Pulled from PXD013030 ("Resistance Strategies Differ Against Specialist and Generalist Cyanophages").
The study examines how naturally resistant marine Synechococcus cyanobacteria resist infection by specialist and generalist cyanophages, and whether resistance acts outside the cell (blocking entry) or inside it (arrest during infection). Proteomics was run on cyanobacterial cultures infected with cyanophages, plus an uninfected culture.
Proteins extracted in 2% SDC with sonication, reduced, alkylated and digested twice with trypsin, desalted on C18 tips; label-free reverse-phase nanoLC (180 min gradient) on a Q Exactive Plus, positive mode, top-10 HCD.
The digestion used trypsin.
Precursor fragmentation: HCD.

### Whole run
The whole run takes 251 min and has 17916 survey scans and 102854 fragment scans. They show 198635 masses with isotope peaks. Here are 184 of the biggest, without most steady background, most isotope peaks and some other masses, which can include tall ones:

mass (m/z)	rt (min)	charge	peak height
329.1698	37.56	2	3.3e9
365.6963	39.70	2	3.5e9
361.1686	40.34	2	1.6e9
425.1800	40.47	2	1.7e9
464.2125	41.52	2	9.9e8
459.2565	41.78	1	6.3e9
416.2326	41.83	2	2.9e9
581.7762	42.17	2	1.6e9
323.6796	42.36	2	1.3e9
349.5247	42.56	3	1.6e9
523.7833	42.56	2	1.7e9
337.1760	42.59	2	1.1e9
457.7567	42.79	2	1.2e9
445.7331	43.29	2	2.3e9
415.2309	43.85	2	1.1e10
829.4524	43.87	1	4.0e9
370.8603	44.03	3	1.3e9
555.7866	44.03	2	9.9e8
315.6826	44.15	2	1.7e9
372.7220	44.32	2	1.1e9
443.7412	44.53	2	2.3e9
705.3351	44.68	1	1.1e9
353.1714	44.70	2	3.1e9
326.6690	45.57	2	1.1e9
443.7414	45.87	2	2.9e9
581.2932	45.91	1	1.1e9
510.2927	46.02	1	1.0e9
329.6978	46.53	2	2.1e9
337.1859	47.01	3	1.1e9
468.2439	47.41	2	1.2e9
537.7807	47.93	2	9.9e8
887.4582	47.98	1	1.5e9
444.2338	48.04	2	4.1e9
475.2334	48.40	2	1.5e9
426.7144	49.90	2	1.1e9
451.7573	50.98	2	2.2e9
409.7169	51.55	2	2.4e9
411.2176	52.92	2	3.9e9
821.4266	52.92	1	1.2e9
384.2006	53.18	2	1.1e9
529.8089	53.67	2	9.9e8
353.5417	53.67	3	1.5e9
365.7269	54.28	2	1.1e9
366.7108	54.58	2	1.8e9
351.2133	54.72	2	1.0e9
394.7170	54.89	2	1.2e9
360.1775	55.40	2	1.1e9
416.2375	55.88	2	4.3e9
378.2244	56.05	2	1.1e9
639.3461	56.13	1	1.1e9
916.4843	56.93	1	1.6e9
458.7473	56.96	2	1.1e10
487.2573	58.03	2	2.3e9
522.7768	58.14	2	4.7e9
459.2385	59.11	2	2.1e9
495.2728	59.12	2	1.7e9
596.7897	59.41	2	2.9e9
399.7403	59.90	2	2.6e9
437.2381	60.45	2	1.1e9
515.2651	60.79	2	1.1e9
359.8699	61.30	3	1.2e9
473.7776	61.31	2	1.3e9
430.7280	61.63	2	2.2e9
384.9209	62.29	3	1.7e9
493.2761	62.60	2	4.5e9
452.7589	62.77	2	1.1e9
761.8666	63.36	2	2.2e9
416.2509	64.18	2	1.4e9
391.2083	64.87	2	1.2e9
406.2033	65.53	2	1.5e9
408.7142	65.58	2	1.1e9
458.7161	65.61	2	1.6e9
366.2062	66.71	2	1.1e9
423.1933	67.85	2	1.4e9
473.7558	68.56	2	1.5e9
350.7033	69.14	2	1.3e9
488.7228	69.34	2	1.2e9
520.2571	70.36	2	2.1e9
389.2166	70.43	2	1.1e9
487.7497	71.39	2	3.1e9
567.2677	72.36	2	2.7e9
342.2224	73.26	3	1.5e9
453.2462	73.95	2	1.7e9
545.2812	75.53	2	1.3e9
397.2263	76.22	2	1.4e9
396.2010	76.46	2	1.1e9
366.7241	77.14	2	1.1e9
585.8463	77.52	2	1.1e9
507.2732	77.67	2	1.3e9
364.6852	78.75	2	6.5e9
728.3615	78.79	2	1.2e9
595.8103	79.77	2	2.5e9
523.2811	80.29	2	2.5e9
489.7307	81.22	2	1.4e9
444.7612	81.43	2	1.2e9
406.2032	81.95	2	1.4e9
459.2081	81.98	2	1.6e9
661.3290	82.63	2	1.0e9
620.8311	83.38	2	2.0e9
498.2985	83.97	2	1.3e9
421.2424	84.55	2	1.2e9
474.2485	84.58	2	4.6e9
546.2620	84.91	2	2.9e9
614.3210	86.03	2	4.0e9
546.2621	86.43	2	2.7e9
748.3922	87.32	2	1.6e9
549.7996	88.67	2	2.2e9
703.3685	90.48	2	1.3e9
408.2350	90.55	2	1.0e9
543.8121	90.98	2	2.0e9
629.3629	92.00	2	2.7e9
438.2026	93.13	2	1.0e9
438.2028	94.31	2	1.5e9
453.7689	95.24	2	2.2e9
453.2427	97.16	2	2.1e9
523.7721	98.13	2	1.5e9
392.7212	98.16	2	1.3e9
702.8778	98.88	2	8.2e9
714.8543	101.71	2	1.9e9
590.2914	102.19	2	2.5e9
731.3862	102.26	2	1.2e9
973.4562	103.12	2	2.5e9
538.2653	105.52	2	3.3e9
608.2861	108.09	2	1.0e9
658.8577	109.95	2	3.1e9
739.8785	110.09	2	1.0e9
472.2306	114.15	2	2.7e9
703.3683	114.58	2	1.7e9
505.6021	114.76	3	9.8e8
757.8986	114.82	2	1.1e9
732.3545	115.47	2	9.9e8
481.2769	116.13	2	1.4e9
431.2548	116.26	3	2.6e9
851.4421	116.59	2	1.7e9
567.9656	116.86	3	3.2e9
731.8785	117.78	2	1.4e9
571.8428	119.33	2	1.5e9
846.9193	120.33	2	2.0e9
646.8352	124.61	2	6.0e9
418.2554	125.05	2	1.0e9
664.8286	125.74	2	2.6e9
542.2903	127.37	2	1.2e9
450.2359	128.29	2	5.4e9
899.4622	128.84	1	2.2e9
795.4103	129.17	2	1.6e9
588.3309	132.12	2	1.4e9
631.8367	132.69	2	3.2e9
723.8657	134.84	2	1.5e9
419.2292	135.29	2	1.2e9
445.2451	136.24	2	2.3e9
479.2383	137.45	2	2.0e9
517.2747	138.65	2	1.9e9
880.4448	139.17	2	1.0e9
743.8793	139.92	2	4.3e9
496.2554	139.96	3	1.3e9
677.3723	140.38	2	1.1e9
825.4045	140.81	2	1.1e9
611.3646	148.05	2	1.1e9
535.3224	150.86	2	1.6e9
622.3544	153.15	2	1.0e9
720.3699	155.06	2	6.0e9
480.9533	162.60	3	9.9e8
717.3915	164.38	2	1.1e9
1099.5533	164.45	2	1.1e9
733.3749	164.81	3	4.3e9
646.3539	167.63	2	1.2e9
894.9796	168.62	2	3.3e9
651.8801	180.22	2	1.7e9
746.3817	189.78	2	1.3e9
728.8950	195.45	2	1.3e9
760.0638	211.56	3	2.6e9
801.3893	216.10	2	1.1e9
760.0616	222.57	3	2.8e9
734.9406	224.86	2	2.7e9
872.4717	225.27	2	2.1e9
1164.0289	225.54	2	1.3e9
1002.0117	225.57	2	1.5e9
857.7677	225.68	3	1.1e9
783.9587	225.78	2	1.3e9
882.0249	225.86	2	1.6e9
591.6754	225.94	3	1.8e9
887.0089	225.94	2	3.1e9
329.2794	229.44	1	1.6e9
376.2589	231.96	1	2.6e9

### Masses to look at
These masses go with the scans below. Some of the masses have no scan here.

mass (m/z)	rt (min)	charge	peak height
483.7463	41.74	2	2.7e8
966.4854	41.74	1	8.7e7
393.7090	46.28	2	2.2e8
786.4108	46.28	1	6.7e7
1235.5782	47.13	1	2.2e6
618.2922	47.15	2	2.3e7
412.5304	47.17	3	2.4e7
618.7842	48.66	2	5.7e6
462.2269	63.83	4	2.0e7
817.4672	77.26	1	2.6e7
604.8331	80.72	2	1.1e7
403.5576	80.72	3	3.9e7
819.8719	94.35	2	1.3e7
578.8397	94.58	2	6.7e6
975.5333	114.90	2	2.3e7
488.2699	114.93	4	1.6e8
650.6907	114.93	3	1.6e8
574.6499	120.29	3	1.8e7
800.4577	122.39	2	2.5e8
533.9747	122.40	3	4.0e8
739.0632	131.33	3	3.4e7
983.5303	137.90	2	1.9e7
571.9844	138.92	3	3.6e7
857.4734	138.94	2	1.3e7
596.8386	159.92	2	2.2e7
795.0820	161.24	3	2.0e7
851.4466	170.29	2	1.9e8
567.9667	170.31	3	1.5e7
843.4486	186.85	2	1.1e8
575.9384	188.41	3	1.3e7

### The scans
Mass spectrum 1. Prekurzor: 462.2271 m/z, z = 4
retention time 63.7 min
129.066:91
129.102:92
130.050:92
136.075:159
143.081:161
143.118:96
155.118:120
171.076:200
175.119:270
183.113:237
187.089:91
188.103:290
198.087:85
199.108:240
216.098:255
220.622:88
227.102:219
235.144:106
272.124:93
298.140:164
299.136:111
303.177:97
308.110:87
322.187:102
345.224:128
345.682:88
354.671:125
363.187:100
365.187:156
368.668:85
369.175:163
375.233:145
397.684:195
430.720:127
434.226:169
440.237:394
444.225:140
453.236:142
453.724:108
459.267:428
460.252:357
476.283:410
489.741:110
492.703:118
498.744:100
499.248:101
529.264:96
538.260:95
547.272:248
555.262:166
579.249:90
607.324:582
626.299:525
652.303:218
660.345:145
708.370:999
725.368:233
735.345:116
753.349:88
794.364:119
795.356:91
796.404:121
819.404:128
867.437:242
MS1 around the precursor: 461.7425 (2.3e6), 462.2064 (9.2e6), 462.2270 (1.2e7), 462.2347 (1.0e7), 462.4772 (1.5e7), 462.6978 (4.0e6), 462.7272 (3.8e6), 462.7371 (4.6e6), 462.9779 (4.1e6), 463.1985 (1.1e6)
Annotated peaks: 175.119 y1, 440.237 y3, 220.622 y3^2, 555.262 y4, 626.299 y5, 725.368 y6, 363.187 y6^2, 796.404 y7, 867.437 y8, 434.226 y8^2, 498.744 y9^2, 547.272 y10^2, 365.187 y10^3, 322.187 b3, 538.260 b5, 652.303 b6, 753.349 b7, 354.671 y6-17^2, 489.741 y9-18^2, 735.345 b7-18, 368.668 b7-17^2, 272.124 internal-EAA, 298.140 internal-PEA, 369.175 internal-PEAA, 499.248 y9^2 M+1
Interpretation: LAHTDNTPEAAVADH[Carbamidomethyl]AR
Est. probability: 60%
Also possible: nothing close

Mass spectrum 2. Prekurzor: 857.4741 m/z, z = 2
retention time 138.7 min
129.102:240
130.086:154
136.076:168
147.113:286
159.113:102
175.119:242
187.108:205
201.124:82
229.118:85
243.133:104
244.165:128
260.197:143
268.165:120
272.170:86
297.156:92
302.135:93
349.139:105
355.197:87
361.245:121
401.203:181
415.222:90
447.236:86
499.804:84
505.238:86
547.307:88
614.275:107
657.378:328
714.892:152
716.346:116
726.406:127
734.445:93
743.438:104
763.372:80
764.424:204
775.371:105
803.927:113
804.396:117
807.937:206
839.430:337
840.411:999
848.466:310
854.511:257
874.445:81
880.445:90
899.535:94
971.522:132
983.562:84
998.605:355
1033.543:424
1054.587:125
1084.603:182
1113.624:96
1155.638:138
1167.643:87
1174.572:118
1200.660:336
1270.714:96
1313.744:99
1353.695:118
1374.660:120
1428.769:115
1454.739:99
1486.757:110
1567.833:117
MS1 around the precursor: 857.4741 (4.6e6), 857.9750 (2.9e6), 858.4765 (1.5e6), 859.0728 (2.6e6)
Annotated peaks: 147.113 y1, 260.197 y2, 361.245 y3, 547.307 y5, 743.438 y7, 899.535 y8, 998.605 y9, 499.804 y9^2, 1113.624 y10, 1200.660 y11, 1313.744 y12, 657.378 y12^2, 1428.769 y13, 714.892 y13^2, 764.424 y14^2, 807.937 y15^2, 187.108 b2, 401.203 b4, 716.346 b7, 971.522 b9, 1167.643 b11, 1353.695 b13, 1454.739 b14, 1567.833 b15, 129.102 y1-18, 130.086 y1-17, 726.406 y7-17, 268.165 b3-18, 159.113 a2, 848.466 prec-18^2, 201.124 internal-LS, 229.118 internal-DL, 302.135 internal-SVD, 415.222 internal-SVDL
Interpretation: VSVDLSDVRPVGETLK
Est. probability: 99%
Also possible: nothing close

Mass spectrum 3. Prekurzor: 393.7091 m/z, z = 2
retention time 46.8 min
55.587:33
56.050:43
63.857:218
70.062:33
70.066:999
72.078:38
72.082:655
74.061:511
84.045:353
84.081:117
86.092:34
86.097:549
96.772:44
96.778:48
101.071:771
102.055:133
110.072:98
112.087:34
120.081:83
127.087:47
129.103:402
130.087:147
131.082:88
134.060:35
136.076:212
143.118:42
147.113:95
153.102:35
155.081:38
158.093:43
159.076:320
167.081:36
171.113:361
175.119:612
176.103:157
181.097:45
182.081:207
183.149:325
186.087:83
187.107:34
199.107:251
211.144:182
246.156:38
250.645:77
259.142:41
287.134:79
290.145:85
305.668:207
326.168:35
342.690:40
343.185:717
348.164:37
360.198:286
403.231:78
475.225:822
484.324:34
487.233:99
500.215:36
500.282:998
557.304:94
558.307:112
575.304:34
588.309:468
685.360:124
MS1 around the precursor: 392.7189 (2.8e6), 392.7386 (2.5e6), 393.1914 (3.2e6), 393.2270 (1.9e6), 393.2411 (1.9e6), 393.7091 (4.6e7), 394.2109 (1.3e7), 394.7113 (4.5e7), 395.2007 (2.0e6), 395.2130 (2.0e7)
Annotated peaks: 175.119 y1, 246.156 y2, 360.198 y3, 475.225 y4, 588.309 y5, 685.360 y6, 343.185 y6^2, 199.107 b2, 158.093 y1-17, 181.097 b2-18, 74.061 a1, 171.113 a2, 183.149 internal-PL-28, 186.087 internal-NA, 211.144 internal-PL, 326.168 internal-PLN[Deamidated], 70.066 imm. P, 86.097 imm. L/I, 112.087 imm. R-17
Interpretation: TPLN[Deamidated]NAR
Est. probability: 99%
Also possible: nothing close

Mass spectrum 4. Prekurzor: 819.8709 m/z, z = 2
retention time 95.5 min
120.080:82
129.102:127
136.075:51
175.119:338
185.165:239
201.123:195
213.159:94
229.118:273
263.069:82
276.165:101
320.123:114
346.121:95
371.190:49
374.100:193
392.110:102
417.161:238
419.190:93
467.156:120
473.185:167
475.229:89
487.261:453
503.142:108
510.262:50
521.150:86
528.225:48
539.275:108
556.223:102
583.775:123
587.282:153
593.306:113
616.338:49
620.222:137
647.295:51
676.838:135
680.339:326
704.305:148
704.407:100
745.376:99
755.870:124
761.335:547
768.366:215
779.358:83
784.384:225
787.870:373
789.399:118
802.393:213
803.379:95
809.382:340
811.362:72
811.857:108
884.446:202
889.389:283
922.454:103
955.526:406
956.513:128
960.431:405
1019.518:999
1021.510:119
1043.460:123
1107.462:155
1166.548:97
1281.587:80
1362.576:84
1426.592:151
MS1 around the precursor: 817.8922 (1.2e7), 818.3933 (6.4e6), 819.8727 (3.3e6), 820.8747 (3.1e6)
Annotated peaks: none
Interpretation: no confident match

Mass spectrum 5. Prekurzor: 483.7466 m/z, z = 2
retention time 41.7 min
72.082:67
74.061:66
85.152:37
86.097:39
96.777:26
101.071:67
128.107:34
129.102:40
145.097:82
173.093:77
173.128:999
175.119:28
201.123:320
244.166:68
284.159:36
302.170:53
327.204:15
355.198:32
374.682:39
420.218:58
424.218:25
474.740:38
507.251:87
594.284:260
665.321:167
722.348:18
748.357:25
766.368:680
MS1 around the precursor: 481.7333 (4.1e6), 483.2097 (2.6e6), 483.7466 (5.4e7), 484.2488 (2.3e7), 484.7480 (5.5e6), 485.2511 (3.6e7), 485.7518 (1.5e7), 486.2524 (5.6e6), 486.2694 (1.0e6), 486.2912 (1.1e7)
Annotated peaks: 175.119 y1, 420.218 y4, 507.251 y5, 594.284 y6, 665.321 y7, 766.368 y8, 201.123 b2, 302.170 b3, 748.357 y8-18, 374.682 y8-18^2, 424.218 y9-18^2, 284.159 b3-18, 355.198 b4-18, 74.061 a1, 173.128 a2, 474.740 prec-18^2, 145.097 internal-TA-28, 173.093 internal-TA, 72.082 imm. V
Interpretation: TVTASSGSTR
Est. probability: 99%
Also possible: nothing close

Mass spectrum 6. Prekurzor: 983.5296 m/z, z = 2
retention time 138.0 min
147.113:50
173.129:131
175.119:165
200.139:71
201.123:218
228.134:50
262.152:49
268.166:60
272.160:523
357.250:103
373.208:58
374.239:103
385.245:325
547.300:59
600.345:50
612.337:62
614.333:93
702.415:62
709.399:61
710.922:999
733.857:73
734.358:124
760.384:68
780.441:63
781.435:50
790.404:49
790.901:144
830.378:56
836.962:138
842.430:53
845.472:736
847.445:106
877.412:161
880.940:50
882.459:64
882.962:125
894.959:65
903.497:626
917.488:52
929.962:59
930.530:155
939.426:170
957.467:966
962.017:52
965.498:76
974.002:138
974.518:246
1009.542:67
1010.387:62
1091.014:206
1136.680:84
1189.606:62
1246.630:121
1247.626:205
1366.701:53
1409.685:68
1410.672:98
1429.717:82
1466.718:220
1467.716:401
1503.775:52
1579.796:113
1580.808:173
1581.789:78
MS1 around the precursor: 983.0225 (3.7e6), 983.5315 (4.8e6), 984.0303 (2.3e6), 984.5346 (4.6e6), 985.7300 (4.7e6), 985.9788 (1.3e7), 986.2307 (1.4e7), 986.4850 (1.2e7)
Annotated peaks: none
Interpretation: unassigned

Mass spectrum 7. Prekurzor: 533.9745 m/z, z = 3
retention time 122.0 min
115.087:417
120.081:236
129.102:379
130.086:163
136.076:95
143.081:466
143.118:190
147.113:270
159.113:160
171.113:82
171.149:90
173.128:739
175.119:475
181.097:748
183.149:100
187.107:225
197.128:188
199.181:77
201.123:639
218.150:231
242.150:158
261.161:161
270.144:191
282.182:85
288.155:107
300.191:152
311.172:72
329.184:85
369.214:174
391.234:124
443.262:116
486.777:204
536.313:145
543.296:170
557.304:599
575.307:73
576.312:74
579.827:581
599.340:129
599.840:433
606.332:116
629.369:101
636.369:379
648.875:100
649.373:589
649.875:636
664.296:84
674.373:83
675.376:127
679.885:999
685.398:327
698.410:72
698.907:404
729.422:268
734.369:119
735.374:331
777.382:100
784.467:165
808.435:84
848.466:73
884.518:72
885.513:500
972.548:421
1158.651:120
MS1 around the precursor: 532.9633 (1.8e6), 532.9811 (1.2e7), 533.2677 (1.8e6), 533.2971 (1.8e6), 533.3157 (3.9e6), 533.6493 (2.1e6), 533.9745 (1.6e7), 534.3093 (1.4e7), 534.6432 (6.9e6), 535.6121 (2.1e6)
Annotated peaks: 175.119 y1, 557.304 y5, 685.398 y6, 784.467 y7, 885.513 y8, 443.262 y8^2, 972.548 y9, 486.777 y9^2, 536.313 y10^2, 1158.651 y11, 579.827 y11^2, 636.369 y12^2, 679.885 y13^2, 729.422 y14^2, 143.081 b2, 242.150 b3, 329.184 b4, 311.172 b4-18, 115.087 a2, 143.118 internal-AV-28, 159.113 internal-VS-28, 171.113 internal-AV, 173.128 internal-SL-28, 187.107 internal-VS, 201.123 internal-SL, 270.144 internal-SLS-18, 282.182 internal-VSL-18, 288.155 internal-SLS, 300.191 internal-VSL
Interpretation: AAVSLSVSTVKPLGDR
Est. probability: 99%
Also possible: nothing close

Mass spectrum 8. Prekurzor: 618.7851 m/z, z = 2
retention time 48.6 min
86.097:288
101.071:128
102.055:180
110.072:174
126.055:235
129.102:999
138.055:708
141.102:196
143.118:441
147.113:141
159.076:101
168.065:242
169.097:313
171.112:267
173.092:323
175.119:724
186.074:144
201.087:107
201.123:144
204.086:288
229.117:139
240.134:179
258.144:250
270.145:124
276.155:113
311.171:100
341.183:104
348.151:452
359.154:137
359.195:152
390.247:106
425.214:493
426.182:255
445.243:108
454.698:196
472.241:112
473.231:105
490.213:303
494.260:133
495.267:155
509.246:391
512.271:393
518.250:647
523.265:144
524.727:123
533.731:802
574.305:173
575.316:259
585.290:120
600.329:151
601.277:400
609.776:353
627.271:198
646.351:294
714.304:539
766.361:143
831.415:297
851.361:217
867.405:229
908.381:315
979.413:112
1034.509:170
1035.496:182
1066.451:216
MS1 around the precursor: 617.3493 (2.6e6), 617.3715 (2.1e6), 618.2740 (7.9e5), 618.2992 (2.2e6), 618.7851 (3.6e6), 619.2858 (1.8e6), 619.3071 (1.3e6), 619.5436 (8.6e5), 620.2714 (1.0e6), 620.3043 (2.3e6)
Annotated peaks: 175.119 y1, 425.214 y3, 627.271 y5, 714.304 y6, 851.361 y7, 426.182 y7^2, 908.381 y8, 454.698 y8^2, 979.413 y9, 490.213 y9^2, 1066.451 y10, 533.731 y10^2, 171.112 b2, 258.144 b3, 523.265 b6, 524.727 y10-18^2, 240.134 b3-18, 311.171 b4-18, 143.118 a2, 495.267 a6, 609.776 prec-18^2, 86.097 imm. L/I, 110.072 imm. H
Interpretation: GISAGHSSN[Deamidated]SYR
Est. probability: 98%
Also possible: nothing close

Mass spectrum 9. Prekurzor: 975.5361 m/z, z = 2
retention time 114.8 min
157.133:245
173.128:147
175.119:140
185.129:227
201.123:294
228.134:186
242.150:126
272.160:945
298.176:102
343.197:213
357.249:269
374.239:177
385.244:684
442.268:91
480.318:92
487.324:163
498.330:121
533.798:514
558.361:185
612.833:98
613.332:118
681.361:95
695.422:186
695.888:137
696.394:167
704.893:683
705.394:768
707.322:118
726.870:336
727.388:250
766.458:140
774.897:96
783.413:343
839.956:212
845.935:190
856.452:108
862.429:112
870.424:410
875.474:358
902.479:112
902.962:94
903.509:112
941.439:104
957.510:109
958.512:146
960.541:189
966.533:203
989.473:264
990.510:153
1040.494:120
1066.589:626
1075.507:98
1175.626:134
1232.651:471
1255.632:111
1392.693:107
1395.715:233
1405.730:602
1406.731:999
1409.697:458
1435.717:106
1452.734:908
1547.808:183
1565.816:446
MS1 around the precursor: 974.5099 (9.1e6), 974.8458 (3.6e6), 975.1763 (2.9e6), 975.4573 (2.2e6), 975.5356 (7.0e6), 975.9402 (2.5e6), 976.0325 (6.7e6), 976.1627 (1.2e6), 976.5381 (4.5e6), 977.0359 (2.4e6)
Annotated peaks: 374.239 y3, 487.324 y4, 558.361 y5, 695.422 y6, 766.458 y7, 903.509 y8, 960.541 y9, 1175.626 y11, 1232.651 y12, 1395.715 y13, 1452.734 y14, 726.870 y14^2, 1565.816 y15, 783.413 y15^2, 839.956 y16^2, 875.474 y17^2, 201.123 b2, 272.160 b3, 385.244 b4, 498.330 b5, 1255.632 b13, 1392.693 b14, 845.935 b17^2, 902.479 b18^2, 1435.717 y14-17, 1547.808 y15-18, 774.897 y15-17^2, 480.318 b5-18, 173.128 a2, 357.249 a4, 966.533 prec-18^2, 157.133 internal-AI-28, 185.129 internal-AI, 228.134 internal-LN
Interpretation: TVAIIGYGSQGHAHALNLK
Est. probability: 99%
Also possible: nothing close

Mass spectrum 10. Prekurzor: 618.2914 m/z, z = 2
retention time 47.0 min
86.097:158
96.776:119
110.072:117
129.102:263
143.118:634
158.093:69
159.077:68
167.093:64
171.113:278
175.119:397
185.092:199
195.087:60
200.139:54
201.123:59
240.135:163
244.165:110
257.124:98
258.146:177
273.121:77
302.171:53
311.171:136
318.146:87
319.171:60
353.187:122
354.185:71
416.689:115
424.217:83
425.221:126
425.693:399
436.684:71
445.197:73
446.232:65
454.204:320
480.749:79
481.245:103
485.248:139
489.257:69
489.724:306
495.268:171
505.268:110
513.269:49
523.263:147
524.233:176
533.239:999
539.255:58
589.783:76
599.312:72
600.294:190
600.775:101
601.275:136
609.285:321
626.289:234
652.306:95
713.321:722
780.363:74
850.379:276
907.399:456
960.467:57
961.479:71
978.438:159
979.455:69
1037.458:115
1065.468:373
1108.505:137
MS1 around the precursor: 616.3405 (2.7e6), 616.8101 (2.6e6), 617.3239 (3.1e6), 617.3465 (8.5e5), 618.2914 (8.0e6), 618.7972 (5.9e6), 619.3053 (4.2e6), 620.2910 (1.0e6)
Compared with scan 8, this peptide measures about 0.99 Da lighter. Recurring here: that scan's b2, b3, b6 and y1. Shifted by that mass, divided by the ion's charge: that scan's y5 to 626.289, y6 to 713.321, y7 to 850.379, y7^2 to 425.693, y8 to 907.399.
Annotated peaks: 175.119 y1, 539.255 y4, 626.289 y5, 713.321 y6, 850.379 y7, 425.693 y7^2, 907.399 y8, 454.204 y8^2, 978.438 y9, 489.724 y9^2, 1065.468 y10, 533.239 y10^2, 589.783 y11^2, 171.113 b2, 258.146 b3, 523.263 b6, 158.093 y1-17, 416.689 y7-18^2, 445.197 y8-18^2, 524.233 y10-18^2, 240.135 b3-18, 311.171 b4-18, 143.118 a2, 495.268 a6, 609.285 prec-18^2, 159.077 internal-SA, 167.093 internal-GH-28, 195.087 internal-GH, 201.123 internal-IS, 86.097 imm. L/I, 110.072 imm. H
Interpretation: GISAGHSSNSYR
Est. probability: 99%
Also possible: nothing close

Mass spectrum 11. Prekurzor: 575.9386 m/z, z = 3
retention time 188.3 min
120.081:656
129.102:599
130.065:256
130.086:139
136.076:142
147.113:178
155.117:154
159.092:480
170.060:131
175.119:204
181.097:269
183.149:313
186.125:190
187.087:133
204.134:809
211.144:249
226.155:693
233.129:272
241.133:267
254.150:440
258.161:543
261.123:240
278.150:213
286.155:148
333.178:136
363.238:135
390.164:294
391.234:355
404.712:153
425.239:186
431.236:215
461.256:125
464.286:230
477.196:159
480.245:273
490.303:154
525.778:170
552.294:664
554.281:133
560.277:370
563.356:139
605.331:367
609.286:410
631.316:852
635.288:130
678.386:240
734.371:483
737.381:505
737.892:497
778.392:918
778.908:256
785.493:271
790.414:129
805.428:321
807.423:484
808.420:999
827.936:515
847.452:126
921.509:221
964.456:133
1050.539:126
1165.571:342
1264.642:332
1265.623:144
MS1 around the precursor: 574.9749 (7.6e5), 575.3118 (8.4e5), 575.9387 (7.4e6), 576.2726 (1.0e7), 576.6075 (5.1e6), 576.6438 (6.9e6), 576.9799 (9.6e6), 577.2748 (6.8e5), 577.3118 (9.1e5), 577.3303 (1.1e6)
Annotated peaks: none
Interpretation: not identified

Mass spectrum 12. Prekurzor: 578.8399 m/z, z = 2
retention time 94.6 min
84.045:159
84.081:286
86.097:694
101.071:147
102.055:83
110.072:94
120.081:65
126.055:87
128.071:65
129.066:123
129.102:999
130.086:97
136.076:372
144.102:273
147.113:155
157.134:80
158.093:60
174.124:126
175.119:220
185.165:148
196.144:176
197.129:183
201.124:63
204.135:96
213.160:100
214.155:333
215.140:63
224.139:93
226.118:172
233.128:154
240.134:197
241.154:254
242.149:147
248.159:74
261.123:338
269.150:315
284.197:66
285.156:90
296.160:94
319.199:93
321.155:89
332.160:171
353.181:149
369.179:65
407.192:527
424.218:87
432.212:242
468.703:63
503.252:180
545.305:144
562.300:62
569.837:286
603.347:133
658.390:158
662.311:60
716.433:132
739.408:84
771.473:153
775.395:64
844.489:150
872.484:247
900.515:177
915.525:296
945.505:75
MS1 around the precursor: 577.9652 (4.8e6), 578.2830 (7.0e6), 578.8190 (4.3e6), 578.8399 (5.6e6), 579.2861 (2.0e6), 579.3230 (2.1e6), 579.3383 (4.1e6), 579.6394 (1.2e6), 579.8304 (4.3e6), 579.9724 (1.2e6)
Annotated peaks: 147.113 y1, 248.159 y2, 319.199 y3, 603.347 y6, 716.433 y7, 844.489 y9, 915.525 y10, 242.149 b2, 129.102 y1-18, 130.086 y1-17, 224.139 b2-18, 296.160 b3-17, 353.181 b4-17, 424.218 b5-17, 101.071 a1, 214.155 a2, 569.837 prec-18^2, 285.156 internal-ING, 84.045 imm. Q-17, 84.081 imm. K-17, 86.097 imm. L/I
Interpretation: QIAGAINGLATK
Est. probability: 99%
Also possible: nothing close

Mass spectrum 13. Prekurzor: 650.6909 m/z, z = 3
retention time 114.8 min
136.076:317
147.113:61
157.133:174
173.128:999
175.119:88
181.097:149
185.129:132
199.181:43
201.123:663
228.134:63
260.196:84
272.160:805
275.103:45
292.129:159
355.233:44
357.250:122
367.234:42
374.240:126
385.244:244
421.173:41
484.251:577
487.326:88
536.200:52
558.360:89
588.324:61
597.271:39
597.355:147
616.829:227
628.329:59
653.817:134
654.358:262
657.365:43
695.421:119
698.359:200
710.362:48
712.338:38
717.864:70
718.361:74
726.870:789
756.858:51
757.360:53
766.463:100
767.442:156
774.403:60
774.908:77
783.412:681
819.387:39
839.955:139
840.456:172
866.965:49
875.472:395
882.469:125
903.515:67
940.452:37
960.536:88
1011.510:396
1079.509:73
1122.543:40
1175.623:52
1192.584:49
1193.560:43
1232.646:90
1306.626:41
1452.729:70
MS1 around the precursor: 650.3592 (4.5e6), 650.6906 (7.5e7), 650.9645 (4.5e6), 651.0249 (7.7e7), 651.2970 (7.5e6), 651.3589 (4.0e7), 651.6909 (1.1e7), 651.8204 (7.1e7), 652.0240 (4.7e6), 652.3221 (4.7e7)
Same neutral mass as scan 9, at another charge and at about the same time. Shared peaks include scan 9's y9, y11, y12, y14, y14^2, y15^2, y16^2 and y17^2.
Annotated peaks: 147.113 y1, 260.196 y2, 374.240 y3, 487.326 y4, 558.360 y5, 695.421 y6, 766.463 y7, 903.515 y8, 960.536 y9, 1175.623 y11, 1232.646 y12, 616.829 y12^2, 698.359 y13^2, 1452.729 y14, 726.870 y14^2, 783.412 y15^2, 839.955 y16^2, 875.472 y17^2, 201.123 b2, 272.160 b3, 385.244 b4, 628.329 b13^2, 717.864 y14-18^2, 718.361 y14-17^2, 774.403 y15-18^2, 866.965 y17-17^2, 367.234 b4-18, 173.128 a2, 357.250 a4, 157.133 internal-AI-28, 185.129 internal-AI, 228.134 internal-LN, 355.233 internal-AIIG, 136.076 imm. Y, 774.908 y15-18^2 M+1, 840.456 y16^2 M+1
Interpretation: TVAIIGYGSQGHAHALNLK
Est. probability: 99%
Also possible: nothing close

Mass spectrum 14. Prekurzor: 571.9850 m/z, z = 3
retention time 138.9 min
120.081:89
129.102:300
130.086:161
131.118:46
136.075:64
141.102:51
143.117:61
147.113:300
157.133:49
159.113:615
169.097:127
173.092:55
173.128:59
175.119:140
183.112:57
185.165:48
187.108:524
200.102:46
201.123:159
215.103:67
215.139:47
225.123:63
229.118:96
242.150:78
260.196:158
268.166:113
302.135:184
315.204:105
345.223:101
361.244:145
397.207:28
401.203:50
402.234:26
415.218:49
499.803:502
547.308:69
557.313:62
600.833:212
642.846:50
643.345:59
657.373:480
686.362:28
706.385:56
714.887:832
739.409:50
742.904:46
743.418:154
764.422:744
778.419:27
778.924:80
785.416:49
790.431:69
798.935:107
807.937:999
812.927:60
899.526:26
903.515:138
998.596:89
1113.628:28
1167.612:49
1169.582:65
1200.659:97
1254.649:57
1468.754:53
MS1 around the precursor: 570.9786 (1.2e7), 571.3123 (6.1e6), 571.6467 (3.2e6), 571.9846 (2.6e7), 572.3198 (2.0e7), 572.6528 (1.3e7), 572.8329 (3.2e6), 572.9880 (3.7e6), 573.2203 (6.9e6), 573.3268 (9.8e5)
The same neutral mass as scan 2, in a different charge state and at about the same time. Recurring here: that scan's y9, y9^2, y10, y11, y12^2, y13^2, y14^2 and y15^2.
Annotated peaks: 147.113 y1, 260.196 y2, 361.244 y3, 547.308 y5, 899.526 y8, 998.596 y9, 499.803 y9^2, 1113.628 y10, 557.313 y10^2, 1200.659 y11, 600.833 y11^2, 657.373 y12^2, 714.887 y13^2, 764.422 y14^2, 807.937 y15^2, 187.108 b2, 401.203 b4, 129.102 y1-18, 130.086 y1-17, 798.935 y15-18^2, 169.097 b2-18, 268.166 b3-18, 159.113 a2, 173.128 internal-LS-28, 183.112 internal-LS-18, 201.123 internal-LS, 215.103 internal-VD, 215.139 internal-TL, 229.118 internal-DL, 302.135 internal-SVD, 415.218 internal-SVDL
Interpretation: VSVDLSDVRPVGETLK
Est. probability: 99%
Also possible: nothing close

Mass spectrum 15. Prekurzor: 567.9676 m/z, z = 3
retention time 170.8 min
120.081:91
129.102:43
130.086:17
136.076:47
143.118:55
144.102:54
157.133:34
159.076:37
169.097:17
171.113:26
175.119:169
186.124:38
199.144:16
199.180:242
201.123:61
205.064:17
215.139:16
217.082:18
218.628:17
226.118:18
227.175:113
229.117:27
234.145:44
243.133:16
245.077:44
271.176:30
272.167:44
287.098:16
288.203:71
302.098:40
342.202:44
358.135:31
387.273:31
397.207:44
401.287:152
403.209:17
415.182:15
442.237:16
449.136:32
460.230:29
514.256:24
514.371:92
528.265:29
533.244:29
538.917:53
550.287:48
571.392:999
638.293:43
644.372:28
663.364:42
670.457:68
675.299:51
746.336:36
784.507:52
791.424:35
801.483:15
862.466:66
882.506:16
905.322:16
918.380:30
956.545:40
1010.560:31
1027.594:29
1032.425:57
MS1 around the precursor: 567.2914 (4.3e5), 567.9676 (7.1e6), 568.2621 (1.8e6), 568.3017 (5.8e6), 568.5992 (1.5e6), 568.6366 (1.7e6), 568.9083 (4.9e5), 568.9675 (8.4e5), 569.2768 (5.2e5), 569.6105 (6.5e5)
Annotated peaks: 175.119 y1, 288.203 y2, 401.287 y3, 514.371 y4, 571.392 y5, 670.457 y6, 784.507 y7, 956.545 y9, 1027.594 y10, 227.175 b2, 342.202 b3, 528.265 b5, 675.299 b6, 746.336 b7, 918.380 b9, 1032.425 b10, 271.176 y2-17, 882.506 y8-17, 1010.560 y10-17, 199.180 a2, 143.118 internal-GL-28, 171.113 internal-GL, 201.123 internal-LD-28, 205.064 internal-GM[Oxidation], 217.082 internal-DE-28, 229.117 internal-LD, 245.077 internal-DE, 287.098 internal-GDN, 302.098 internal-DEG, 358.135 internal-AGDN, 415.182 internal-LDEG, 449.136 internal-DEGM[Oxidation]
Interpretation: LLDEGM[Oxidation]AGDNVGLLLR
Est. probability: 99%
Also possible: nothing close

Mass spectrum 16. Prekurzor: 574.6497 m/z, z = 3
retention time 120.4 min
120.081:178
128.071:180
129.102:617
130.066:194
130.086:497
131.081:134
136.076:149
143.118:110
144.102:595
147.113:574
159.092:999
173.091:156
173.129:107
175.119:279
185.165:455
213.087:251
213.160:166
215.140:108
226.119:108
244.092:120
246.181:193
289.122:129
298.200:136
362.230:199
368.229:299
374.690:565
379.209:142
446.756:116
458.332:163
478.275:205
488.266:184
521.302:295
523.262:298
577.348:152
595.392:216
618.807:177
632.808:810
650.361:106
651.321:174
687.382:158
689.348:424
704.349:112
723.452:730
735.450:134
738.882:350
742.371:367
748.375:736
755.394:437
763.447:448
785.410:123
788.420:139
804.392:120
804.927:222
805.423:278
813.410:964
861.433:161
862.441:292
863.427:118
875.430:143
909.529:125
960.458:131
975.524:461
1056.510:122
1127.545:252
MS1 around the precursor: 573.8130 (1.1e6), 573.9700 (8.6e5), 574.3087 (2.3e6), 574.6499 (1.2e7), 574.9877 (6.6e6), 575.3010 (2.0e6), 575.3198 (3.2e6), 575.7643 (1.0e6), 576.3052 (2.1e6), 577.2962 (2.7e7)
Annotated peaks: 147.113 y1, 246.181 y2, 173.129 y3^2, 458.332 y4, 595.392 y5, 298.200 y5^2, 755.394 y13^2, 804.927 y14^2, 213.160 b2, 1056.510 b9, 1127.545 b10, 632.808 b11^2, 689.348 b12^2, 738.882 b13^2, 788.420 b14^2, 129.102 y1-18, 130.086 y1-17, 185.165 a2, 159.092 imm. W, 805.423 y14^2 M+1
Interpretation: IVDRDEAWAAHLVVK
Est. probability: 99%
Also possible: nothing close

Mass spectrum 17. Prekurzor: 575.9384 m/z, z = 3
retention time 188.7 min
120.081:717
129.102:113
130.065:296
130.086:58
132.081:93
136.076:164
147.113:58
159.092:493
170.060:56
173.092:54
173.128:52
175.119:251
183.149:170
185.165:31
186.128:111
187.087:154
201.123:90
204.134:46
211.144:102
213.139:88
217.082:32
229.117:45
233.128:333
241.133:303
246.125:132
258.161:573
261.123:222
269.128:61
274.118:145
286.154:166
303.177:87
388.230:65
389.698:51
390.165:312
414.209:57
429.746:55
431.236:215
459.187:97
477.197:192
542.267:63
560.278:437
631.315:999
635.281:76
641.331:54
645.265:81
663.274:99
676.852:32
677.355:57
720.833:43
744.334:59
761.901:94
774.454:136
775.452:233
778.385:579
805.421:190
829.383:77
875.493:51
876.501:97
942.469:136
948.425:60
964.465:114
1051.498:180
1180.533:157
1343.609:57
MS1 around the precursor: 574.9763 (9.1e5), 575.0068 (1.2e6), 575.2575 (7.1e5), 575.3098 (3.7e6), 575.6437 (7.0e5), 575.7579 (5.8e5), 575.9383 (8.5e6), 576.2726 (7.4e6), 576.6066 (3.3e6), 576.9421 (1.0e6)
Annotated peaks: none
Interpretation: unknown

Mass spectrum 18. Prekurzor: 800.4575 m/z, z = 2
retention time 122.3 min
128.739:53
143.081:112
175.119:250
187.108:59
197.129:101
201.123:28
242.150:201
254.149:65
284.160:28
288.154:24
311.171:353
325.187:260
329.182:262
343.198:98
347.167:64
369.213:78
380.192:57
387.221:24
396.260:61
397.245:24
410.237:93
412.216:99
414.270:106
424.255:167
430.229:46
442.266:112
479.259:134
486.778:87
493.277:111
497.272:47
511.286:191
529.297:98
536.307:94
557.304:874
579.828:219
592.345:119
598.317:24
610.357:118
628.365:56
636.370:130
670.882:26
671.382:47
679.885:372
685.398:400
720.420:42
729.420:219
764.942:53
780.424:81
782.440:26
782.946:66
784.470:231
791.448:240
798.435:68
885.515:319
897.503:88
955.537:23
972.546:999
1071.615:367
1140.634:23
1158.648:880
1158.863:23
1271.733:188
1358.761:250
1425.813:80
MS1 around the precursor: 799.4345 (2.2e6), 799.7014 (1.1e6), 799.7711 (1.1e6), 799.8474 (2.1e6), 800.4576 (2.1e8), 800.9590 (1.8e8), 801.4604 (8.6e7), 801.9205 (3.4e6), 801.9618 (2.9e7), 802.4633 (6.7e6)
Same neutral mass as scan 7, in a different charge state and at about the same time. Shared peaks include scan 7's y9, y9^2, y10^2, y11, y11^2, y12^2, y13^2 and y14^2.
Annotated peaks: 175.119 y1, 347.167 y3, 557.304 y5, 685.398 y6, 784.470 y7, 885.515 y8, 972.546 y9, 486.778 y9^2, 1071.615 y10, 536.307 y10^2, 1158.648 y11, 579.828 y11^2, 1271.733 y12, 636.370 y12^2, 1358.761 y13, 679.885 y13^2, 729.420 y14^2, 764.942 y15^2, 143.081 b2, 242.150 b3, 329.182 b4, 442.266 b5, 529.297 b6, 628.365 b7, 1140.634 y11-18, 670.882 y13-18^2, 720.420 y14-18^2, 311.171 b4-18, 424.255 b5-18, 511.286 b6-18, 610.357 b7-18, 798.435 b9-18, 897.503 b10-18, 414.270 a5, 791.448 prec-18^2, 187.108 internal-VS, 201.123 internal-SL, 288.154 internal-SLS, 387.221 internal-VSLS, 396.260 internal-KPLG
Interpretation: AAVSLSVSTVKPLGDR
Est. probability: 99%
Also possible: nothing close

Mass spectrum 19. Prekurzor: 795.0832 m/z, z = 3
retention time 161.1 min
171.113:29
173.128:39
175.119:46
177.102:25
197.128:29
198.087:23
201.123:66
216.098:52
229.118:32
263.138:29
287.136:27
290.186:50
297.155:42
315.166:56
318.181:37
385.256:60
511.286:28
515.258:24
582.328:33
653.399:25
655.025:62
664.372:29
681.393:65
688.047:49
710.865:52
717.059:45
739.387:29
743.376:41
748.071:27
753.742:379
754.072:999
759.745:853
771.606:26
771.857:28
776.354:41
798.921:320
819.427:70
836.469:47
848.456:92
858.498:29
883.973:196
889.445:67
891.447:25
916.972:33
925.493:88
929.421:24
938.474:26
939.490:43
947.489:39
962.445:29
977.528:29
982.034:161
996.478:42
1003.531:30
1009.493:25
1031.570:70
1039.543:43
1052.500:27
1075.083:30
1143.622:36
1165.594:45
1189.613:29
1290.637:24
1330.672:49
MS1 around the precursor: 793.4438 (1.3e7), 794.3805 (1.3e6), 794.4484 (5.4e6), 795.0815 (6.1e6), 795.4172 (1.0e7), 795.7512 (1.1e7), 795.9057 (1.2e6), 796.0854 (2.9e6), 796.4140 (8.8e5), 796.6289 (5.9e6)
Annotated peaks: none
Interpretation: not identified

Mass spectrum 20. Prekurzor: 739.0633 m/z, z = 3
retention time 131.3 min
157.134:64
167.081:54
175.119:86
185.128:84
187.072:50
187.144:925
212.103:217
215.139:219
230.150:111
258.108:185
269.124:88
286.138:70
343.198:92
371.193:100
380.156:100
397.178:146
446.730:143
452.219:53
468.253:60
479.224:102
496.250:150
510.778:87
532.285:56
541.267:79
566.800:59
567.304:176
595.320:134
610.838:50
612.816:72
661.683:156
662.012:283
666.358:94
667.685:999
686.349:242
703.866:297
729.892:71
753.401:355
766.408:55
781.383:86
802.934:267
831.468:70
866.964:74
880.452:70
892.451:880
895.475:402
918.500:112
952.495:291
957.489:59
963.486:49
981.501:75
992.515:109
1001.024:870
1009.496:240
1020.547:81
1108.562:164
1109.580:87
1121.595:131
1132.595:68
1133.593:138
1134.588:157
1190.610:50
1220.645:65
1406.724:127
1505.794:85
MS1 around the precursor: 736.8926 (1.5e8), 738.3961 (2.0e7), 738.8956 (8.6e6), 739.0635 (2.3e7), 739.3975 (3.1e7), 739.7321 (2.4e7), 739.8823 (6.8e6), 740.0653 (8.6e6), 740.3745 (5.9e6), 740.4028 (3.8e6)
Annotated peaks: 175.119 y1, 666.358 y5, 892.451 y7, 446.730 y7^2, 1020.547 y8, 510.778 y8^2, 1121.595 y9, 610.838 y10^2, 1406.724 y12, 703.866 y12^2, 1505.794 y13, 753.401 y13^2, 802.934 y14^2, 866.964 y15^2, 895.475 y16^2, 952.495 y17^2, 1001.024 y18^2, 667.685 y18^3, 215.139 b2, 992.515 y18-17^2, 766.408 b15-18^2, 187.144 a2, 187.072 internal-GE, 212.103 internal-PN, 230.150 internal-TK, 269.124 internal-PNG, 286.138 internal-VGE, 496.250 internal-PNGQV, 595.320 internal-PNGQVV
Interpretation: TLPNGQVVGEVTKPETINYR
Est. probability: 99%
Also possible: nothing close

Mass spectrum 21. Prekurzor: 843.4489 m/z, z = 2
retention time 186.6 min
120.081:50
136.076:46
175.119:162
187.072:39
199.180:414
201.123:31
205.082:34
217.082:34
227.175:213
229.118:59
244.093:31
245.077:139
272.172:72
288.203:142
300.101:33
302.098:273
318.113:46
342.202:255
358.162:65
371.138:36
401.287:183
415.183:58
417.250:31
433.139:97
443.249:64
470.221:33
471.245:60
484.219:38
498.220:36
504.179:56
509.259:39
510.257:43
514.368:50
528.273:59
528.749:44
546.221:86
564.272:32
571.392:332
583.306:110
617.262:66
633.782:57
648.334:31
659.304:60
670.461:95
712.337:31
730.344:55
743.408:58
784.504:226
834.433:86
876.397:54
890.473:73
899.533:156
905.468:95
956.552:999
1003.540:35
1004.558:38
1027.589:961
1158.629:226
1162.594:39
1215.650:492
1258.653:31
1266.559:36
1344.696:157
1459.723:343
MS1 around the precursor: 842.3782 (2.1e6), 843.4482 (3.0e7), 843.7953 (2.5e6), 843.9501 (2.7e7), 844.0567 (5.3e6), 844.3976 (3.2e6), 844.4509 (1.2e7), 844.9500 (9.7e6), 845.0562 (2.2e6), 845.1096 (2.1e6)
Compared with scan 15, the neutral mass is about 16.00 Da lighter. Shared peaks include that scan's y2, y3, y4, y5, y6, y7, y9 and y10. Shifted by that mass: that scan's b6 to 659.304, b7 to 730.344.
Annotated peaks: 175.119 y1, 288.203 y2, 401.287 y3, 514.368 y4, 571.392 y5, 670.461 y6, 784.504 y7, 899.533 y8, 956.552 y9, 1027.589 y10, 1158.629 y11, 1215.650 y12, 1344.696 y13, 1459.723 y14, 227.175 b2, 342.202 b3, 471.245 b4, 659.304 b6, 730.344 b7, 510.257 b5-18, 712.337 b7-18, 199.180 a2, 443.249 a4, 187.072 internal-EG, 201.123 internal-LD-28, 217.082 internal-DE-28, 229.118 internal-LD, 244.093 internal-AGD, 245.077 internal-DE, 300.101 internal-EGM-18, 302.098 internal-DEG, 318.113 internal-EGM, 358.162 internal-LDE, 415.183 internal-LDEG, 433.139 internal-DEGM
Interpretation: LLDEGMAGDNVGLLLR
Est. probability: 99%
Also possible: nothing close

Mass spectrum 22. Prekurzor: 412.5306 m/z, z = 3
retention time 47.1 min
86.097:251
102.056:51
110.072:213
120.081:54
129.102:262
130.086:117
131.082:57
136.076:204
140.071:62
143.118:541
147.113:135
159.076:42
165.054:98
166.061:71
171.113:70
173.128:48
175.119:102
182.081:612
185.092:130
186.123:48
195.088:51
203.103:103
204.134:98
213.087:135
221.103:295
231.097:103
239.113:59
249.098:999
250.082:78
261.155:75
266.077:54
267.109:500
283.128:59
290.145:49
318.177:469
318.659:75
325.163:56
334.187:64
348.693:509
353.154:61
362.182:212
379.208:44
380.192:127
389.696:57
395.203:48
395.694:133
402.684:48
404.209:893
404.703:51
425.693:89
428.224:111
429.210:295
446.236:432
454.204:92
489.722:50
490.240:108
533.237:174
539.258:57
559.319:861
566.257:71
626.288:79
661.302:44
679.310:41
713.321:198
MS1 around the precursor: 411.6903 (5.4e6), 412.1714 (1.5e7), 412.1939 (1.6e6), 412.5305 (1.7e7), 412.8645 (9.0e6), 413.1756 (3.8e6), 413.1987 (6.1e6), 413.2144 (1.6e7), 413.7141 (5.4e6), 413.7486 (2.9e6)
Same neutral mass as scan 10, at another charge and at about the same time. Recurring here: scan 10's y1, y4, y5, y6, y7^2, y8^2, y9^2 and y10^2.
Annotated peaks: 175.119 y1, 539.258 y4, 626.288 y5, 713.321 y6, 425.693 y7^2, 454.204 y8^2, 489.722 y9^2, 533.237 y10^2, 171.113 b2, 679.310 b8-18, 143.118 a2, 86.097 imm. L/I, 110.072 imm. H, 136.076 imm. Y
Interpretation: GISAGHSSNSYR
Est. probability: 99%
Also possible: nothing close

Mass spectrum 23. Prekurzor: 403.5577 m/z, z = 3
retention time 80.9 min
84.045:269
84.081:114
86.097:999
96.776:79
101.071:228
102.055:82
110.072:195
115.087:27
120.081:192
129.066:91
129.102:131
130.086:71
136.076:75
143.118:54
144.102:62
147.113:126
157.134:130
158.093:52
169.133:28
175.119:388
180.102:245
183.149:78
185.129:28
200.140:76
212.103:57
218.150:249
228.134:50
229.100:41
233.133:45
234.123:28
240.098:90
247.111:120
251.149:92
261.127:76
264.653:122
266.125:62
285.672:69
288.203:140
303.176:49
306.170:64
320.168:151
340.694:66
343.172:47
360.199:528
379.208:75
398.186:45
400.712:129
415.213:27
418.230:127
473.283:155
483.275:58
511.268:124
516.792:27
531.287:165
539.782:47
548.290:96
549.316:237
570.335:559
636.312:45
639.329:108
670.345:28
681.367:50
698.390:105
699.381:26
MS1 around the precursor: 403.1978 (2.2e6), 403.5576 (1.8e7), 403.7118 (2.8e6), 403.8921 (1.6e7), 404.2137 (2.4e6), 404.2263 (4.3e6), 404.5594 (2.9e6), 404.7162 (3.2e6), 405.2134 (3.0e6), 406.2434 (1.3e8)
Annotated peaks: 175.119 y1, 303.176 y3, 360.199 y4, 473.283 y5, 570.335 y6, 285.672 y6^2, 698.390 y7, 418.230 y8^2, 548.290 y10^2, 261.127 b2, 511.268 b4, 639.329 b5, 320.168 b5^2, 158.093 y1-17, 343.172 y4-17, 681.367 y7-17, 539.782 y10-17^2, 233.133 a2, 483.275 a4, 129.066 internal-GA, 228.134 internal-LGG, 251.149 internal-IH, 266.125 internal-HQ, 379.208 internal-IHQ, 398.186 internal-M[Oxidation]IH, 84.045 imm. Q-17, 86.097 imm. L/I, 101.071 imm. Q, 110.072 imm. H
Interpretation: IM[Oxidation]IHQPLGGAR
Est. probability: 99%
Also possible: nothing close

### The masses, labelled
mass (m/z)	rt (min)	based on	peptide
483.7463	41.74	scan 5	TVTASSGSTR
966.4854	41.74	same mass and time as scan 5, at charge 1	TVTASSGSTR
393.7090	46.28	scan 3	TPLN[Deamidated]NAR
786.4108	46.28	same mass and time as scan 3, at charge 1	TPLN[Deamidated]NAR
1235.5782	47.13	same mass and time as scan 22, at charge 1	GISAGHSSNSYR
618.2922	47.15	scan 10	GISAGHSSNSYR
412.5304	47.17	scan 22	GISAGHSSNSYR
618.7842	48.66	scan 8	GISAGHSSN[Deamidated]SYR
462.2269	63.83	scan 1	LAHTDNTPEAAVADH[Carbamidomethyl]AR (uncertain)
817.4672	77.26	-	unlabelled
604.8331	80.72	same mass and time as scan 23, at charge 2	IM[Oxidation]IHQPLGGAR
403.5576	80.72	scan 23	IM[Oxidation]IHQPLGGAR
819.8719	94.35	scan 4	unlabelled
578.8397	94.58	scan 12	QIAGAINGLATK
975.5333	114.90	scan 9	TVAIIGYGSQGHAHALNLK
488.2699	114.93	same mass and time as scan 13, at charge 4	TVAIIGYGSQGHAHALNLK
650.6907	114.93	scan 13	TVAIIGYGSQGHAHALNLK
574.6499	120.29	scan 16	IVDRDEAWAAHLVVK
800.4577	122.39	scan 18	AAVSLSVSTVKPLGDR
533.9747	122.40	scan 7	AAVSLSVSTVKPLGDR
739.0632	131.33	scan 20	TLPNGQVVGEVTKPETINYR
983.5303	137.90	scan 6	unlabelled
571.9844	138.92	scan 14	VSVDLSDVRPVGETLK
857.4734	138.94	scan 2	VSVDLSDVRPVGETLK
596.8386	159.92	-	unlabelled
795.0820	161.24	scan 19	unlabelled
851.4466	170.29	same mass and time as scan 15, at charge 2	LLDEGM[Oxidation]AGDNVGLLLR
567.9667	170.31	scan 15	LLDEGM[Oxidation]AGDNVGLLLR
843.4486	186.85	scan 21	LLDEGMAGDNVGLLLR
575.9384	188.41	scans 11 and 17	unlabelled